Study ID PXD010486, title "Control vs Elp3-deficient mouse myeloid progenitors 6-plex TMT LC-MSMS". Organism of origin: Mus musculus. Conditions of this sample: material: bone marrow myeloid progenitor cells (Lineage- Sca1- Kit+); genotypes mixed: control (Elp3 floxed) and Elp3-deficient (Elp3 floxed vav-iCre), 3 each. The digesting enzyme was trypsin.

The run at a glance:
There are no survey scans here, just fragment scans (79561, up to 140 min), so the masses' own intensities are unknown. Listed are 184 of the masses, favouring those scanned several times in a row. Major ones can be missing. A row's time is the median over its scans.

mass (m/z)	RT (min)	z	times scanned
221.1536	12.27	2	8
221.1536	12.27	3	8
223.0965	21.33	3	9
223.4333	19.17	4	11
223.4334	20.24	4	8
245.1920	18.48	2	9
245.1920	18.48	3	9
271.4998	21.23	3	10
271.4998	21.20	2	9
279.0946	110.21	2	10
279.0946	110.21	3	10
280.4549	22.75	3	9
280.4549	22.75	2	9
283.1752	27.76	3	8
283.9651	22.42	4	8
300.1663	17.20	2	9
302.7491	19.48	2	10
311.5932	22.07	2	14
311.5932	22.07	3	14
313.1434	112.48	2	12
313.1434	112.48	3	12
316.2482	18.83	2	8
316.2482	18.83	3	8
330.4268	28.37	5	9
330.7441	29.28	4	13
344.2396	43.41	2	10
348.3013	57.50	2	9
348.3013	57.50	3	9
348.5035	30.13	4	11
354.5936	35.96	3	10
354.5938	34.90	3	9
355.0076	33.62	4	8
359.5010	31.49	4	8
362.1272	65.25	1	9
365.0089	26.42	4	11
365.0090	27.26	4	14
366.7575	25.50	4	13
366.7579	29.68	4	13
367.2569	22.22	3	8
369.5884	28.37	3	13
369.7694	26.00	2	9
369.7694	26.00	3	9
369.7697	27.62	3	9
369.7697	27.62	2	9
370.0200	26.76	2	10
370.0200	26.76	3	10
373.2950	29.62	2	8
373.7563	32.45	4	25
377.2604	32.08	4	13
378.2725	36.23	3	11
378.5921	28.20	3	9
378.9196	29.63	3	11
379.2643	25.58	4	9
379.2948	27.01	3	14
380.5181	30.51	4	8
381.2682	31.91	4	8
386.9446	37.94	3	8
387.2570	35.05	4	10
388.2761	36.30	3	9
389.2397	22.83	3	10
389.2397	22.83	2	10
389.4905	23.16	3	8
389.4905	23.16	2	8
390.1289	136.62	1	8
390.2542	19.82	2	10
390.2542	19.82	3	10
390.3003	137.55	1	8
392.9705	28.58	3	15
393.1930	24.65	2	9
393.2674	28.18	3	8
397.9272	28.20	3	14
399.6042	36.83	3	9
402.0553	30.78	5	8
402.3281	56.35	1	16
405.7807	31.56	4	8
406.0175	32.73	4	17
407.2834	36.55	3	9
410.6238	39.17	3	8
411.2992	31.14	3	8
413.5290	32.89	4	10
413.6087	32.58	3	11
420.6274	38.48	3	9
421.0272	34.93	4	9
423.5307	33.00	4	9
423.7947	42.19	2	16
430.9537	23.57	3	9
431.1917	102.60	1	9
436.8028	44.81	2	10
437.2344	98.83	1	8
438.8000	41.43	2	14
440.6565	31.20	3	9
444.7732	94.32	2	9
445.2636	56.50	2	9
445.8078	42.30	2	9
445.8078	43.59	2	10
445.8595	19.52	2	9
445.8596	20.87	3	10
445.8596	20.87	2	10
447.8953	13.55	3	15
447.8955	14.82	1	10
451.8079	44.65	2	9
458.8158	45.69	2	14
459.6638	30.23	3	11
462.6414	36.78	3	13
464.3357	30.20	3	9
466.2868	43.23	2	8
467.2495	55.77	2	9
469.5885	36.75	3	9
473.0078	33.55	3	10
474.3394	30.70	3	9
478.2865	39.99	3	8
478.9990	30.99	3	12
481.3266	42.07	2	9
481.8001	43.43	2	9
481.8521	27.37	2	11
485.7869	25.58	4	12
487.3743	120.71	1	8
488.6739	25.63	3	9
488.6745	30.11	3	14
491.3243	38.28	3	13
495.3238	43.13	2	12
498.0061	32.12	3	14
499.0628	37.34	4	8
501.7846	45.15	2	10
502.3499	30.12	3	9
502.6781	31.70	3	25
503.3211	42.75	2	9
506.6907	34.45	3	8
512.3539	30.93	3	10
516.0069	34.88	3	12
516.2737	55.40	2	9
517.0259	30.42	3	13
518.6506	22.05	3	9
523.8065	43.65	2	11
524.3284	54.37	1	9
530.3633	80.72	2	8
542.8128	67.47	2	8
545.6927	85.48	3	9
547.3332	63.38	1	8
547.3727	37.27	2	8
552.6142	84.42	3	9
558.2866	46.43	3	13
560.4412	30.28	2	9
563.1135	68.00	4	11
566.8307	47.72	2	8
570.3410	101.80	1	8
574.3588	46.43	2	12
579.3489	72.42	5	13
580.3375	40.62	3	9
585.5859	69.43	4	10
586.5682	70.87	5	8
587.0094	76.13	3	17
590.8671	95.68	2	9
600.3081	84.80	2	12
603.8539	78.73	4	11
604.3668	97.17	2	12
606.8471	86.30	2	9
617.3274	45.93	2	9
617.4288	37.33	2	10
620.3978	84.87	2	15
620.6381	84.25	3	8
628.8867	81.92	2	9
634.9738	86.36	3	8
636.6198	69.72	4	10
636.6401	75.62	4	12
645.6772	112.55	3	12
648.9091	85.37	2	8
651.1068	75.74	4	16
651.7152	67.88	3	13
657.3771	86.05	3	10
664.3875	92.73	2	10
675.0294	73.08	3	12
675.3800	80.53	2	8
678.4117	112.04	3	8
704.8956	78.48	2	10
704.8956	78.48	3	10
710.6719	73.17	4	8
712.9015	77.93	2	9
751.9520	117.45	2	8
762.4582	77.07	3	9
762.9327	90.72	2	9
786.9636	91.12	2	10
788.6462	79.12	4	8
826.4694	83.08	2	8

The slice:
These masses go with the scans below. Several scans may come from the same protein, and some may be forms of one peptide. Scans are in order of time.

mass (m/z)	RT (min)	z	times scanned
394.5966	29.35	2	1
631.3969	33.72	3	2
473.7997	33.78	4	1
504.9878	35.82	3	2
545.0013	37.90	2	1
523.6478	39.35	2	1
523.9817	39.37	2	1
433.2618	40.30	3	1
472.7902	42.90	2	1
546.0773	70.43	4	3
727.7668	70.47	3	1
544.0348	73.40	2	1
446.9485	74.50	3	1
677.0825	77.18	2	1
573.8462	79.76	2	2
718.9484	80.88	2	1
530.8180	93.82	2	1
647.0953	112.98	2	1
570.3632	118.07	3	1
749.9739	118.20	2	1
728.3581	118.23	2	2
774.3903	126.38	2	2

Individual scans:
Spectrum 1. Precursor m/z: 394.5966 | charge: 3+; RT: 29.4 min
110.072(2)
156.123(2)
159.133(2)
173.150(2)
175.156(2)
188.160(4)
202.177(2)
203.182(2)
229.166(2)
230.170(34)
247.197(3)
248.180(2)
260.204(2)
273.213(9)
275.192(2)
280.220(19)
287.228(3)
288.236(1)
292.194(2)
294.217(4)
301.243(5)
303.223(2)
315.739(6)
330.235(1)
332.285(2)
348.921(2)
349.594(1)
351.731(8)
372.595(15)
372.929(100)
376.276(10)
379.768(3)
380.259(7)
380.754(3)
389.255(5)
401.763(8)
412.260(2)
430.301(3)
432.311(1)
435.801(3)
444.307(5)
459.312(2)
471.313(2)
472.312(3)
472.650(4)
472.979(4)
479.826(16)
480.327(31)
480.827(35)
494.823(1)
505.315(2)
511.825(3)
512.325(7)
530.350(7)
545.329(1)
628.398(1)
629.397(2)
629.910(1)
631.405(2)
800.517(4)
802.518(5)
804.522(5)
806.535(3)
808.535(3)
Fragment matches: no ion series assigned
Leading candidate: no reliable match

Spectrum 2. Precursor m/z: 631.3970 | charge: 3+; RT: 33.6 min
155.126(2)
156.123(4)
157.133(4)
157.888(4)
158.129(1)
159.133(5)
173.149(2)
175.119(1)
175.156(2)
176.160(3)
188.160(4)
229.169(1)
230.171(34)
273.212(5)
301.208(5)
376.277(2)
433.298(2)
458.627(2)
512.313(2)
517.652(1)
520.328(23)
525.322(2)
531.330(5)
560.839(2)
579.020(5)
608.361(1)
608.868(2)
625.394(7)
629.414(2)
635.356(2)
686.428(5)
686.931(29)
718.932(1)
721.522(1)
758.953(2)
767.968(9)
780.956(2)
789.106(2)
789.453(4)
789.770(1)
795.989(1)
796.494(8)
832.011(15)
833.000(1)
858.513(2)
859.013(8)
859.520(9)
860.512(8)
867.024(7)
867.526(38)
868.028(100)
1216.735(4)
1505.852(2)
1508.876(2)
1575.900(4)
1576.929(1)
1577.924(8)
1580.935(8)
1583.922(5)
Fragment matches:
376.28 y1
433.30 y2
520.33 y3
635.36 y4
525.32 y6 2+
560.84 y7 2+
796.49 y10 2+
531.33 y10 3+
301.21 b1
629.41 b7 2+
686.93 b8 2+
758.95 b10 2+
273.21 a1
625.39 prec-H2O 3+
230.17 cleaved tag
Leading candidate: [TMT6plex]-AGGK[TMT6plex]AGK[TMT6plex]DSGK[TMT6plex] (high)

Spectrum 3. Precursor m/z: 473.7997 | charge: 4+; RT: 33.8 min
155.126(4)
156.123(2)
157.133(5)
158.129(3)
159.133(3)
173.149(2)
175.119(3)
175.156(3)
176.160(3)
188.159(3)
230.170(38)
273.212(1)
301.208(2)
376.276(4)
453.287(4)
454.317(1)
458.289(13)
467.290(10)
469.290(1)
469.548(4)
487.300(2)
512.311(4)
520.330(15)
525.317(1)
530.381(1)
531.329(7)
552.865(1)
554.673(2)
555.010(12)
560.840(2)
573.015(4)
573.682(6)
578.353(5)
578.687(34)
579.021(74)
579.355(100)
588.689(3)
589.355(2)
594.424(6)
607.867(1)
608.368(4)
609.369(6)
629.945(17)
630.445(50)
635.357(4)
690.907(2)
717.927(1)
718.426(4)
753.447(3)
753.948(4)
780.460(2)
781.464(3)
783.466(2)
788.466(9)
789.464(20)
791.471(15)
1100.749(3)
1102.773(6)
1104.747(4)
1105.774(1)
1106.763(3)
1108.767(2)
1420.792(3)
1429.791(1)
Same neutral mass as scan 2, at another charge and at about the same time. Shared peaks include that scan's b1, y1, y3, y4, y6 2+, y7 2+ and y10 3+.
Fragment matches:
376.28 y1
520.33 y3
635.36 y4
525.32 y6 2+
560.84 y7 2+
531.33 y10 3+
301.21 b1
458.29 b8 3+
487.30 b9 3+
273.21 a1
469.55 prec-NH3 4+
230.17 cleaved tag
Leading candidate: [TMT6plex]-AGGK[TMT6plex]AGK[TMT6plex]DSGK[TMT6plex] (fairly high)

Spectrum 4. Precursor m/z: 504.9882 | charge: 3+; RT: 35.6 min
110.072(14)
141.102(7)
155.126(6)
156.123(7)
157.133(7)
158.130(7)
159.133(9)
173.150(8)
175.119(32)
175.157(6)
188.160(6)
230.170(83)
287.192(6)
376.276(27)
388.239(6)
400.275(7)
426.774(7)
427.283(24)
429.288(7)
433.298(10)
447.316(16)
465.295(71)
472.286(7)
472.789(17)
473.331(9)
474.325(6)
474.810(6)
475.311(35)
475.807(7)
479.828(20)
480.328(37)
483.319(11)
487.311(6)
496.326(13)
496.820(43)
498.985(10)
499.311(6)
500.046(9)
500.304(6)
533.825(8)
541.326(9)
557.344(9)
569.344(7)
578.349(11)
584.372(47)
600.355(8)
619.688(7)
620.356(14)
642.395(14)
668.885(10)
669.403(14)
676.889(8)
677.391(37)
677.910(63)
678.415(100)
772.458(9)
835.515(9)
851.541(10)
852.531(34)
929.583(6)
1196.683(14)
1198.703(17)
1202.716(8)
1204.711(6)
Fragment matches:
376.28 y1
447.32 y2
584.37 y3
557.34 y6 2+
287.19 b1
400.28 b2
929.58 b5
465.30 b5 2+
533.83 b6 2+
569.34 b7 2+
498.99 prec-H2O 3+
499.31 prec-NH3 3+
110.07 imm(H)
230.17 cleaved tag
Leading candidate: [TMT6plex]-GIGK[TMT6plex]DHAK[TMT6plex] (high)

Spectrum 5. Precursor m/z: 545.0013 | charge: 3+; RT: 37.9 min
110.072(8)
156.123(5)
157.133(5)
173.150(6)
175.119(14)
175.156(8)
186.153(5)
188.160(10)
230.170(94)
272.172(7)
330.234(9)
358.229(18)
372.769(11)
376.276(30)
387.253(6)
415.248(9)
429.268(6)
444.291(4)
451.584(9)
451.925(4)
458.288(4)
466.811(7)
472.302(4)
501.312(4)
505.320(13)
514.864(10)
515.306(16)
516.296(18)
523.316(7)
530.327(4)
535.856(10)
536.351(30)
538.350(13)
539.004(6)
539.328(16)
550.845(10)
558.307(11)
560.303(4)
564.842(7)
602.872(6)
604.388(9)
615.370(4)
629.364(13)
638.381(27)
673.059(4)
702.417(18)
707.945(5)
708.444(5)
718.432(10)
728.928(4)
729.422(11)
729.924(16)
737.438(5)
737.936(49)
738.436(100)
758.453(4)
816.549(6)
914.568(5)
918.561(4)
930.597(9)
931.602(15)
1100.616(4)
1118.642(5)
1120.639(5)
Fragment matches:
376.28 y1
505.32 y2
604.39 y3
718.43 y4
538.35 y5 2+
602.87 y6 2+
638.38 y7 2+
358.23 b1
429.27 b2
558.31 b3
458.29 b4 2+
515.31 b5 2+
564.84 b6 2+
629.36 b7 2+
330.23 a1
539.00 prec-H2O 3+
539.33 prec-NH3 3+
230.17 cleaved tag
Leading candidate: [TMT6plex]-QAEK[TMT6plex]NVEK[TMT6plex] (high)

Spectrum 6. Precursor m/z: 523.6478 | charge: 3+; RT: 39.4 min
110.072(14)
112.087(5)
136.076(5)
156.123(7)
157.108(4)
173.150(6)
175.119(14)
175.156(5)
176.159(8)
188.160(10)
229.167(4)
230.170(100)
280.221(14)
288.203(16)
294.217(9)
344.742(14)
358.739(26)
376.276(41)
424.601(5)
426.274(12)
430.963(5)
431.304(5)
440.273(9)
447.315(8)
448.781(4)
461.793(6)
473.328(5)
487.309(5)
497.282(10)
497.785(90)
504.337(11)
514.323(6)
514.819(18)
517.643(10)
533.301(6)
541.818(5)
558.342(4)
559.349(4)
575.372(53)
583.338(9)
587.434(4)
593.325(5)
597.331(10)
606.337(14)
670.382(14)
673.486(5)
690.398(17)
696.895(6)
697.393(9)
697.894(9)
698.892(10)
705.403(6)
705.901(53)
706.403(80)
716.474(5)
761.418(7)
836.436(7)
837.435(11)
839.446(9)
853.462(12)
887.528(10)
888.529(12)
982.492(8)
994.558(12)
Fragment matches:
376.28 y1
504.34 y2
575.37 y3
690.40 y4
853.46 y5
982.49 y6
587.43 b1
294.22 b1 2+
716.47 b2
358.74 b2 2+
440.27 b3 2+
994.56 b4
497.79 b4 2+
533.30 b5 2+
597.33 b6 2+
487.31 y2-NH3
558.34 y3-NH3
836.44 y5-NH3
517.64 prec-H2O 3+
136.08 imm(Y)
230.17 cleaved tag
Leading candidate: [TMT6plex]-K[TMT6plex]EYDAQK[TMT6plex] (high)

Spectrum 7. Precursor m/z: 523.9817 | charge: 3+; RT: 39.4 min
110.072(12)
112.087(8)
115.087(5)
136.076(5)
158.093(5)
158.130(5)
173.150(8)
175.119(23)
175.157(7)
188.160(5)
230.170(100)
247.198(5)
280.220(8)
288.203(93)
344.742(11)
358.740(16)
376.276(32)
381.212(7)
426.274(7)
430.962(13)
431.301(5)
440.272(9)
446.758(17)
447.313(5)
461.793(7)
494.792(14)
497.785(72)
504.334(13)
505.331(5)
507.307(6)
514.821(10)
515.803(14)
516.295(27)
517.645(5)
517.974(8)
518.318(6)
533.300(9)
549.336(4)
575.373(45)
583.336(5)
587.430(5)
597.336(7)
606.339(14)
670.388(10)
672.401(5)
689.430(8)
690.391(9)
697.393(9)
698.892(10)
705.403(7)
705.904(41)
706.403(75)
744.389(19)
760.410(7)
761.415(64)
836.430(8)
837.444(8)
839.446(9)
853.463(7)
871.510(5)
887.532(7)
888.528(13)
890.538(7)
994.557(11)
Fragment matches:
376.28 y1
504.33 y2
575.37 y3
853.46 y5
587.43 b1
358.74 b2 2+
440.27 b3 2+
994.56 b4
497.79 b4 2+
533.30 b5 2+
597.34 b6 2+
836.43 y5-NH3
517.65 prec-H2O 3+
517.97 prec-NH3 3+
136.08 imm(Y)
230.17 cleaved tag
Leading candidate: [TMT6plex]-K[TMT6plex]EYDAQK[TMT6plex] isolated at M+1 (high)

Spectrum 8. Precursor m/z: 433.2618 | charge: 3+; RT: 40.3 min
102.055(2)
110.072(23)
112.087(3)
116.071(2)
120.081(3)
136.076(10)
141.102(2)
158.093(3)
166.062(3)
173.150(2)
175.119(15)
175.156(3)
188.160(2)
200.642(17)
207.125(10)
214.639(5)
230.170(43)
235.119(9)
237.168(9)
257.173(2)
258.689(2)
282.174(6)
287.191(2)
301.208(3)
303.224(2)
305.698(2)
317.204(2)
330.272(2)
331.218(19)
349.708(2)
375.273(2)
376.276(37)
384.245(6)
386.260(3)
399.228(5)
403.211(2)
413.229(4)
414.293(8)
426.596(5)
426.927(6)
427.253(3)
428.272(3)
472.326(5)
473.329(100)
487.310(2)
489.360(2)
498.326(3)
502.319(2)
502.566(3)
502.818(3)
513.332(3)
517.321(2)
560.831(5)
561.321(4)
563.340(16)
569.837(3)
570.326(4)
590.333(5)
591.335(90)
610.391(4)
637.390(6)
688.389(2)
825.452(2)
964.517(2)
Fragment matches:
376.28 y1
473.33 y2
237.17 y2 2+
610.39 y3
305.70 y3 2+
331.22 b1
428.27 b2
591.34 b3
688.39 b4
825.45 b5
413.23 b5 2+
303.22 a1
563.34 a3
427.25 prec-H2O 3+
207.13 int PH-CO
235.12 int PH
110.07 imm(H)
136.08 imm(Y)
230.17 cleaved tag
Leading candidate: [TMT6plex]-TPYPHPK[TMT6plex] (high)

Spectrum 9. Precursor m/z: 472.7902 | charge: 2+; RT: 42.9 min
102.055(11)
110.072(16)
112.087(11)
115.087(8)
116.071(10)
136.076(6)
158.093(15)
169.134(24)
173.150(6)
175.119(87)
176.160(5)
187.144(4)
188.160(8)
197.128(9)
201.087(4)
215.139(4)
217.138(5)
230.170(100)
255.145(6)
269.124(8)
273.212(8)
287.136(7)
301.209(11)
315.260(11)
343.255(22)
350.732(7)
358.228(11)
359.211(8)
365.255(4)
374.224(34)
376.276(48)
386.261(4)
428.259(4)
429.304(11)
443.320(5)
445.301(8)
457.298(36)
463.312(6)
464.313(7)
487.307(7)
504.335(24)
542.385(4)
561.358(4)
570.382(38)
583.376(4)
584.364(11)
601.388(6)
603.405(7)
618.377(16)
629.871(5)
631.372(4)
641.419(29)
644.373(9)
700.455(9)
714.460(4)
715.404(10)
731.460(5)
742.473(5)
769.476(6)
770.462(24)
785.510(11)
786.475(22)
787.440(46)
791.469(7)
Fragment matches:
175.12 y1
644.37 y6
301.21 b1
358.23 b2
457.30 b3
570.38 b4
641.42 b5
770.46 b6
158.09 y1-NH3
287.14 y2-NH3
273.21 a1
429.30 a3
542.39 a4
102.06 imm(E)
112.09 imm(R-NH3)
230.17 cleaved tag
Leading candidate: [TMT6plex]-AGVLAER (high)

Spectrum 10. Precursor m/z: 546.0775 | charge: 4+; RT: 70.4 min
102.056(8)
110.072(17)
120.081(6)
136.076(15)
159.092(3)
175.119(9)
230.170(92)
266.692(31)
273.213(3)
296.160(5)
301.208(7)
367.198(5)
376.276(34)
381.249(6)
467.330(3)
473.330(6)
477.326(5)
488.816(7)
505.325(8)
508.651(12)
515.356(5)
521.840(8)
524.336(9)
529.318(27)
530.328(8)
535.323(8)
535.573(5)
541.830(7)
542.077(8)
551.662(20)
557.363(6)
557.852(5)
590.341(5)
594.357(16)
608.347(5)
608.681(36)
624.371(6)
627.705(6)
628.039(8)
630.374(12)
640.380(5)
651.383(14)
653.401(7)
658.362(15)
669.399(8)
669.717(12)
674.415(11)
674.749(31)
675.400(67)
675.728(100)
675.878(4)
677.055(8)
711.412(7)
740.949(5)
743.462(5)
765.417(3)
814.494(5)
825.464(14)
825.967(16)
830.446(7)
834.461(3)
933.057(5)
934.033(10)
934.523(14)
Fragment matches:
376.28 y1
266.69 y2 2+
508.65 y9 3+
551.66 y10 3+
627.71 y12 3+
301.21 b1
529.32 b3
658.36 b4
830.45 b6
594.36 b7 2+
675.88 b8 2+
711.41 b9 2+
825.46 b11 2+
515.36 y2-NH3
630.37 y3-NH3
743.46 y4-NH3
814.49 y5-NH3
273.21 a1
541.83 prec-NH3 4+
102.06 imm(E)
136.08 imm(Y)
230.17 cleaved tag
542.08 prec-NH3 4+ M+1
628.04 y12 3+ M+1
825.97 b11 2+ M+1
Leading candidate: [TMT6plex]-ALDEATK[TMT6plex]YALDRK[TMT6plex] (high)

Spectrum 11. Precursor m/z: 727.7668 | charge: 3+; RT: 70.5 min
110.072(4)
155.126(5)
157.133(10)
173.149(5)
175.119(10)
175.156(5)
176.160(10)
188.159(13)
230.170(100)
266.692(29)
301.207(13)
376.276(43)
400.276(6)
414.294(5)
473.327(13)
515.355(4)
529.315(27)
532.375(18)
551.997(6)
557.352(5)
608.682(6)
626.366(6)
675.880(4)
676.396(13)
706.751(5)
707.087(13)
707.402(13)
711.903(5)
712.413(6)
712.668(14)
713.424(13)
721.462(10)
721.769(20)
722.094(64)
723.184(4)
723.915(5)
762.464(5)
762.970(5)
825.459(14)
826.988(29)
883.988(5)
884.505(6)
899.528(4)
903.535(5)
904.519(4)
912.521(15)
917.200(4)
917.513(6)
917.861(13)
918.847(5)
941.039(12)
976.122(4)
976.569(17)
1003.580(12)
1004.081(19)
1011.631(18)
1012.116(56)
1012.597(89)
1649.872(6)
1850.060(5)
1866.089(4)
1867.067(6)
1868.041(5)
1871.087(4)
Same neutral mass as scan 10, at another charge and at about the same time. The peaks in common include that scan's b1, b3, b8 2+, b11 2+, y1 and y2 2+.
Fragment matches:
376.28 y1
532.38 y2
266.69 y2 2+
762.46 y9 2+
826.99 y10 2+
884.51 y11 2+
941.04 y12 2+
301.21 b1
414.29 b2
529.32 b3
675.88 b8 2+
825.46 b11 2+
515.36 y2-NH3
976.57 y6-H2O
721.77 prec-H2O 3+
722.09 prec-NH3 3+
230.17 cleaved tag
762.97 y9 2+ M+1
Leading candidate: [TMT6plex]-ALDEATK[TMT6plex]YALDRK[TMT6plex] (high)

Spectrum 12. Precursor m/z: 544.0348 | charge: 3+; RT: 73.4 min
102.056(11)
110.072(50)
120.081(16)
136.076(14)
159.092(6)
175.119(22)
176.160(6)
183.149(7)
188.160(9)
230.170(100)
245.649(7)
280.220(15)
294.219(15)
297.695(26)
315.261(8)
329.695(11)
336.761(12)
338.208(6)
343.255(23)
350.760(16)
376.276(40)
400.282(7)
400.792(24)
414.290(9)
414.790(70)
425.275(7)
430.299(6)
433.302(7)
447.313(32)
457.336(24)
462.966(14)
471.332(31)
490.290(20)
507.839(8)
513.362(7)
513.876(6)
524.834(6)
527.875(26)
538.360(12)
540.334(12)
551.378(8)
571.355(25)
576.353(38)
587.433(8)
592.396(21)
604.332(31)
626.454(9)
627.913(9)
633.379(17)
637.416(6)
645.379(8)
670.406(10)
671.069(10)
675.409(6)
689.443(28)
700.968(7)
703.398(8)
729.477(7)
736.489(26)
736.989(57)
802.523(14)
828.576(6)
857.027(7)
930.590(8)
Fragment matches:
376.28 y1
447.31 y2
576.35 y3
689.44 y4
802.52 y5
930.59 y6
587.43 b1
294.22 b1 2+
350.76 b2 2+
828.58 b3
414.79 b3 2+
471.33 b4 2+
527.88 b5 2+
592.40 b6 2+
627.91 b7 2+
538.36 prec-NH3 3+
102.06 imm(E)
230.17 cleaved tag
Leading candidate: [TMT6plex]-K[TMT6plex]IQLLEAK[TMT6plex] (high)

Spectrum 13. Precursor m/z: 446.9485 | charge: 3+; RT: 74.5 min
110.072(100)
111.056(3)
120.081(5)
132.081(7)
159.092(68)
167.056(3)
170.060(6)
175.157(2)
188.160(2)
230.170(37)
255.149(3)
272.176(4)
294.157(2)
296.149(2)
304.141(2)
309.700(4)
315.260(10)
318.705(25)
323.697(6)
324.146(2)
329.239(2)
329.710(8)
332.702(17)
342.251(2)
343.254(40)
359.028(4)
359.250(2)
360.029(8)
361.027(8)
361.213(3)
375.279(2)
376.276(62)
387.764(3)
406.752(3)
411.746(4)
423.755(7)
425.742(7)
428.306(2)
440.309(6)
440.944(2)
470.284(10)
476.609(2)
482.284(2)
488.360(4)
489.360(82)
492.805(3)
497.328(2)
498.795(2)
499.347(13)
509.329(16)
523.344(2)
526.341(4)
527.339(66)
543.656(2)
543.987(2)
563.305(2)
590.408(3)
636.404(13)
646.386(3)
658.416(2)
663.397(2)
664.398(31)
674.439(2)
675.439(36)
Fragment matches:
376.28 y1
489.36 y2
675.44 y3
406.75 y4 2+
498.80 y6 2+
343.25 b1
440.31 b2
527.34 b3
664.40 b4
332.70 b4 2+
425.74 b5 2+
482.28 b6 2+
359.25 y1-NH3
658.42 y3-NH3
329.71 y3-NH3 2+
509.33 b3-H2O
646.39 b4-H2O
323.70 b4-H2O 2+
315.26 a1
499.35 a3
636.40 a4
440.94 prec-H2O 3+
296.15 int HW-CO
324.15 int HW
110.07 imm(H)
159.09 imm(W)
230.17 cleaved tag
Leading candidate: [TMT6plex]-LPSHWLK[TMT6plex] (high)

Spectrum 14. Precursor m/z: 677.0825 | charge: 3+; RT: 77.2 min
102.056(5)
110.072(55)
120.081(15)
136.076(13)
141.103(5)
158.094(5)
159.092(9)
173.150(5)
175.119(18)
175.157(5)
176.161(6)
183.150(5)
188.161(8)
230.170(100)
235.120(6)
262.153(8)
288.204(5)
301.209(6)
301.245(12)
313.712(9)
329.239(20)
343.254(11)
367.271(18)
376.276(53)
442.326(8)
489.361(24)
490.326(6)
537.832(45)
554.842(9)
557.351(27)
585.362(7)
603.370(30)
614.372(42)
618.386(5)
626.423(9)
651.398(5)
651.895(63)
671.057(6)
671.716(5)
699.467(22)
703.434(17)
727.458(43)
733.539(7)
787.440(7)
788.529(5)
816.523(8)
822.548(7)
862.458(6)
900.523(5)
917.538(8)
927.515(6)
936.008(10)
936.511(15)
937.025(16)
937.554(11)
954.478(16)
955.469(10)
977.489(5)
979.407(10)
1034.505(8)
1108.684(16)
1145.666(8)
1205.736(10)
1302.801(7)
Fragment matches:
376.28 y1
733.54 y2
367.27 y2 2+
1108.68 y5
554.84 y5 2+
1205.74 y6
603.37 y6 2+
651.90 y7 2+
329.24 b1
442.33 b2
557.35 b3
614.37 b4
727.46 b5
301.25 a1
927.52 int PPPYDK[TMT6plex]
136.08 imm(Y)
230.17 cleaved tag
Leading candidate: [TMT6plex]-VLDGIPPPYDK[TMT6plex]K[TMT6plex] (high)

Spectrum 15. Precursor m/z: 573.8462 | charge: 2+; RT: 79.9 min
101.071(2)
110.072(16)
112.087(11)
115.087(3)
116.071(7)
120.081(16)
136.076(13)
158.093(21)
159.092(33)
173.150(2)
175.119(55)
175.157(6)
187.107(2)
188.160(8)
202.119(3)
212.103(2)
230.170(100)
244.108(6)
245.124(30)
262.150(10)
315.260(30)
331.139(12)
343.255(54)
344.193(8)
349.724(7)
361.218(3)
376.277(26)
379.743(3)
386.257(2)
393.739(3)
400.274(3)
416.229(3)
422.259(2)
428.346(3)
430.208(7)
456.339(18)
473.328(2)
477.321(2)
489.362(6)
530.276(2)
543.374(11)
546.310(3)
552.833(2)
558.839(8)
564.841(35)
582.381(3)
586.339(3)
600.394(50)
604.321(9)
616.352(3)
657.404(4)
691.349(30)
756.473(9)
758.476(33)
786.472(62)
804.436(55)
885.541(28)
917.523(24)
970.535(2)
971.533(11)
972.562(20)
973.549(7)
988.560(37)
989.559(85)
Fragment matches:
175.12 y1
262.15 y2
361.22 y3
604.32 y5
691.35 y6
804.44 y7
343.26 b1
456.34 b2
543.37 b3
600.39 b4
786.47 b5
885.54 b6
972.56 b7
158.09 y1-NH3
245.12 y2-NH3
344.19 y3-NH3
530.28 y4-NH3
582.38 b4-H2O
315.26 a1
428.35 a2
758.48 a5
564.84 prec-H2O 2+
187.11 int VS
244.11 int GW
331.14 int SGW
430.21 int SGWV
112.09 imm(R-NH3)
159.09 imm(W)
230.17 cleaved tag
Leading candidate: [TMT6plex]-LISGWVSR (high)

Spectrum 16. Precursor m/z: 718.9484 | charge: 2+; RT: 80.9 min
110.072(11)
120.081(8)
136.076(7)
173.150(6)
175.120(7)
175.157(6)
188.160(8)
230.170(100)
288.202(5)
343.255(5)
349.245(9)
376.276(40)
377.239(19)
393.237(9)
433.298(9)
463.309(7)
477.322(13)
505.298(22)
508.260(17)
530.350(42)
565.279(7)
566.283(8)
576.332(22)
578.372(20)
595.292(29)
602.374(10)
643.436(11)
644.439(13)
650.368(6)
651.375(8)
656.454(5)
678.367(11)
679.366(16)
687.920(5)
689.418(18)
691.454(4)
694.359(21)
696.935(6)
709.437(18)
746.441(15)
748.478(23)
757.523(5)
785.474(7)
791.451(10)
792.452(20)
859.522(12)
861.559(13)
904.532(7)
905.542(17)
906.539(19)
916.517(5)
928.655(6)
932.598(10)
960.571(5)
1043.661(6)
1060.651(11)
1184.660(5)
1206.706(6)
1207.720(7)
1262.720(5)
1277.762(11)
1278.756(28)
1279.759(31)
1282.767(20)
Fragment matches:
376.28 y1
477.32 y2
578.37 y3
691.45 y4
748.48 y5
861.56 y6
932.60 y7
1060.65 y8
377.24 b1
505.30 b2
576.33 b3
689.42 b4
746.44 b5
859.52 b6
960.57 b7
349.25 a1
120.08 imm(F)
230.17 cleaved tag
Leading candidate: [TMT6plex]-FQALGITTK[TMT6plex] (high)

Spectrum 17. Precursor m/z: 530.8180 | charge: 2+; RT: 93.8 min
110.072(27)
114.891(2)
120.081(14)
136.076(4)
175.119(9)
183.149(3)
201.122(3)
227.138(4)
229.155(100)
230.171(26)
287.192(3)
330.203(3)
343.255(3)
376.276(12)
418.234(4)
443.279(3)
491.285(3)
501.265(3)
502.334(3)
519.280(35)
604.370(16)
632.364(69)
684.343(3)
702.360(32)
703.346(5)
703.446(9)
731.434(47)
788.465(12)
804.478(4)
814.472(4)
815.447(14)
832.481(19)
Fragment matches:
229.16 y2
330.20 y3
287.19 b1
418.23 b2
519.28 b3
632.36 b4
731.43 b5
832.48 b6
501.27 b3-H2O
814.47 b6-H2O
491.29 a3
604.37 a4
201.12 int VT
230.17 cleaved tag
Leading candidate: [TMT6plex]-GMTLVTPL (high)

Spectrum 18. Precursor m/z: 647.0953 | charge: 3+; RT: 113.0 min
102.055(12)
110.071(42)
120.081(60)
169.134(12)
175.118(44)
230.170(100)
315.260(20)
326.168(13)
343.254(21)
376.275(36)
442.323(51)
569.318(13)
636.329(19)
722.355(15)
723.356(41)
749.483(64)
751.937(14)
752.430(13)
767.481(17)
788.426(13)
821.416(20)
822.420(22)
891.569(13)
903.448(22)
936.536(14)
Fragment matches: no ion series assigned
Leading candidate: unidentified

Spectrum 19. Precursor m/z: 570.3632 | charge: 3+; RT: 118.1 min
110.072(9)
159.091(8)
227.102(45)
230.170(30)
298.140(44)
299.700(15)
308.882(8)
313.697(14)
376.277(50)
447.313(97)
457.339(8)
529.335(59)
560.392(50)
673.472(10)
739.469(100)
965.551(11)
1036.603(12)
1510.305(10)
Fragment matches:
376.28 y1
447.31 y2
560.39 y3
673.47 y4
529.34 b2
739.47 b4
965.55 b6
1036.60 b7
227.10 int PE
298.14 int PEA
159.09 imm(W)
230.17 cleaved tag
Leading candidate: [TMT6plex]-LWPLPEALLAK[TMT6plex] (high)

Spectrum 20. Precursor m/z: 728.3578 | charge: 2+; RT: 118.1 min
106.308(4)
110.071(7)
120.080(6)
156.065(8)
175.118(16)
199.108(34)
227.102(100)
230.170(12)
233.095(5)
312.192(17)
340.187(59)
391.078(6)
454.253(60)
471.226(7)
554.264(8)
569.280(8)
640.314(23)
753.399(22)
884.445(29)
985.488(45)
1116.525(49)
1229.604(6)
Fragment matches:
175.12 y1
454.25 y4
569.28 y5
640.31 y6
753.40 y7
884.45 y8
985.49 y9
1116.53 y10
1229.60 y11
156.07 b1
227.10 b2
340.19 b3
471.23 b4
554.26 b5-H2O
199.11 a2
312.19 a3
233.10 int MT
110.07 imm(H)
Leading candidate: [Acetyl]-P[Oxidation]AIMTMLADHAAR (high)

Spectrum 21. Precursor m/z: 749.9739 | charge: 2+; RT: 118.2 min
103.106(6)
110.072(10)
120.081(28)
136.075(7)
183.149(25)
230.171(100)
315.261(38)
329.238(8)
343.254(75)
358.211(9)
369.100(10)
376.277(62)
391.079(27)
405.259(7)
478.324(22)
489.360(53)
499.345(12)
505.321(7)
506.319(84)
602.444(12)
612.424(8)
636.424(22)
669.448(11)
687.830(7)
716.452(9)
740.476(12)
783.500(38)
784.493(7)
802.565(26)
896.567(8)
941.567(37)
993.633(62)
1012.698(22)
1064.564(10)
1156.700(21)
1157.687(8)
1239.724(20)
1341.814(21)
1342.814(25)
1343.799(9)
Fragment matches:
376.28 y1
489.36 y2
636.42 y3
783.50 y4
896.57 y5
993.63 y6
1156.70 y7
343.25 b1
506.32 b2
716.45 b4
315.26 a1
478.32 a2
358.21 int PIF
120.08 imm(F)
136.08 imm(Y)
230.17 cleaved tag
Leading candidate: [TMT6plex]-LYPIFFLK[TMT6plex] (high)

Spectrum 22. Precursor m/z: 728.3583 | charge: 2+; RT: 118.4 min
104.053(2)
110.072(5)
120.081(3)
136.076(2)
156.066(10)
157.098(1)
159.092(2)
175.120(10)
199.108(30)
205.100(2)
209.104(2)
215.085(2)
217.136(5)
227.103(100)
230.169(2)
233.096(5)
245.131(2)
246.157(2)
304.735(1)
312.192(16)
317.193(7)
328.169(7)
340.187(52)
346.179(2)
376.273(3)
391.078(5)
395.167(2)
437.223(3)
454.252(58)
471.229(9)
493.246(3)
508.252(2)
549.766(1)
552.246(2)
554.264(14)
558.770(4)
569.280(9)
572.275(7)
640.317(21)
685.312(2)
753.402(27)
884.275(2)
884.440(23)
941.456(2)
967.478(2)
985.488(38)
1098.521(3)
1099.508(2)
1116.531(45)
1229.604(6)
Same precursor as scan 20 and at about the same time. Recurring here: that scan's y4, y5, y6, y7, y8, y9, y10 and y11.
Fragment matches:
175.12 y1
246.16 y2
317.19 y3
454.25 y4
569.28 y5
640.32 y6
753.40 y7
884.44 y8
985.49 y9
493.25 y9 2+
1116.53 y10
558.77 y10 2+
1229.60 y11
156.07 b1
227.10 b2
340.19 b3
471.23 b4
572.28 b5
437.22 y4-NH3
967.48 y9-H2O
1098.52 y10-H2O
1099.51 y10-NH3
549.77 y10-H2O 2+
554.26 b5-H2O
685.31 b6-H2O
199.11 a2
312.19 a3
205.10 int MT-CO
209.10 int HA
215.09 int MT-H2O
217.14 int IM-CO
233.10 int MT
245.13 int IM
328.17 int IMT-H2O
346.18 int IMT
395.17 int ADHA
104.05 imm(M)
110.07 imm(H)
Leading candidate: [Acetyl]-P[Oxidation]AIMTMLADHAAR (high)

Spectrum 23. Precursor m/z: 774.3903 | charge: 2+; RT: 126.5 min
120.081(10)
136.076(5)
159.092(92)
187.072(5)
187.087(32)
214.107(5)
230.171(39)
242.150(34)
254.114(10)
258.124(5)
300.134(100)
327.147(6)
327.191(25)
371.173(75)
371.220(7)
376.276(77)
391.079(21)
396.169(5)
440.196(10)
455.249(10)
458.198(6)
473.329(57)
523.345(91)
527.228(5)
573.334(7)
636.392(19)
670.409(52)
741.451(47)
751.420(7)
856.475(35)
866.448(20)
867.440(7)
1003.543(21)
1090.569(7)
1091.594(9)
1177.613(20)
Fragment matches:
376.28 y1
523.35 y2
670.41 y3
741.45 y4
856.48 y5
1003.54 y6
1090.57 y7
1177.61 y8
300.13 b2
371.17 b3
458.20 b4
440.20 b4-H2O
527.23 b5-H2O
187.07 int DA
258.12 int WA
120.08 imm(F)
159.09 imm(W)
230.17 cleaved tag
Leading candidate: [Acetyl]-AWASSFDAFFK[TMT6plex] (high)

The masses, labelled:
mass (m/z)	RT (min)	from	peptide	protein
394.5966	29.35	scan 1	not assigned	-
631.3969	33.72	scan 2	[TMT6plex]-AGGK[TMT6plex]AGK[TMT6plex]DSGK[TMT6plex]	H2az1 (or a close relative)
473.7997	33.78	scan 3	[TMT6plex]-AGGK[TMT6plex]AGK[TMT6plex]DSGK[TMT6plex]	H2az1 (or a close relative)
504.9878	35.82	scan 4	[TMT6plex]-GIGK[TMT6plex]DHAK[TMT6plex]	Polr1c
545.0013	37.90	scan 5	[TMT6plex]-QAEK[TMT6plex]NVEK[TMT6plex]	Rpl13a
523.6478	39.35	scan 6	[TMT6plex]-K[TMT6plex]EYDAQK[TMT6plex]	Lrrc59
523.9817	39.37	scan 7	[TMT6plex]-K[TMT6plex]EYDAQK[TMT6plex] isolated at M+1	Lrrc59
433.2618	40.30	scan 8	[TMT6plex]-TPYPHPK[TMT6plex]	Tgtp1
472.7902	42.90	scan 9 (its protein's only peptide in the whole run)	[TMT6plex]-AGVLAER	Mrps26 (rests on one peptide)
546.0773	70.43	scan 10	[TMT6plex]-ALDEATK[TMT6plex]YALDRK[TMT6plex]	Acadm
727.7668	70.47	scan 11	[TMT6plex]-ALDEATK[TMT6plex]YALDRK[TMT6plex]	Acadm
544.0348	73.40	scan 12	[TMT6plex]-K[TMT6plex]IQLLEAK[TMT6plex]	Pbrm1
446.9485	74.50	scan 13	[TMT6plex]-LPSHWLK[TMT6plex]	Pbrm1
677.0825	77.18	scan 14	[TMT6plex]-VLDGIPPPYDK[TMT6plex]K[TMT6plex]	Rpl13a
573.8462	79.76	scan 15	[TMT6plex]-LISGWVSR	Xpo1
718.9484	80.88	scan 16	[TMT6plex]-FQALGITTK[TMT6plex]	Rplp0
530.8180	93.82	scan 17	[TMT6plex]-GMTLVTPL	Dhx9
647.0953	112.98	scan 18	not assigned	-
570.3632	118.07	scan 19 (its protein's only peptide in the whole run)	[TMT6plex]-LWPLPEALLAK[TMT6plex]	Tbl3 (rests on one peptide)
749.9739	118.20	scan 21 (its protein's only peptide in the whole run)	[TMT6plex]-LYPIFFLK[TMT6plex]	Pms1 (rests on one peptide)
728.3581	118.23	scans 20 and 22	[Acetyl]-P[Oxidation]AIMTMLADHAAR	Xpo1
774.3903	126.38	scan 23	[Acetyl]-AWASSFDAFFK[TMT6plex]	Tgtp1

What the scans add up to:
- Scans 5 and 14: 2 peptides of Large ribosomal subunit protein uL13 (Rpl13a, P19253). These scans cover residues 104-115 and 180-187 of its 203 residues.
- Scans 8 and 23: 2 peptides of T-cell-specific guanine nucleotide triphosphate-binding protein 1 (Tgtp1, Q62293). These scans cover residues 2-12 and 99-105 of its 415 residues.
- Scans 12 and 13: 2 peptides of Protein polybromo-1 (Pbrm1, Q8BSQ9). These scans cover residues 1308-1315 and 1593-1599 of its 1634 residues.
- Scans 15, 20 and 22: 2 peptides of Exportin-1 (Xpo1, Q6P5F9). These scans cover residues 2-14 and 758-765 of its 1071 residues.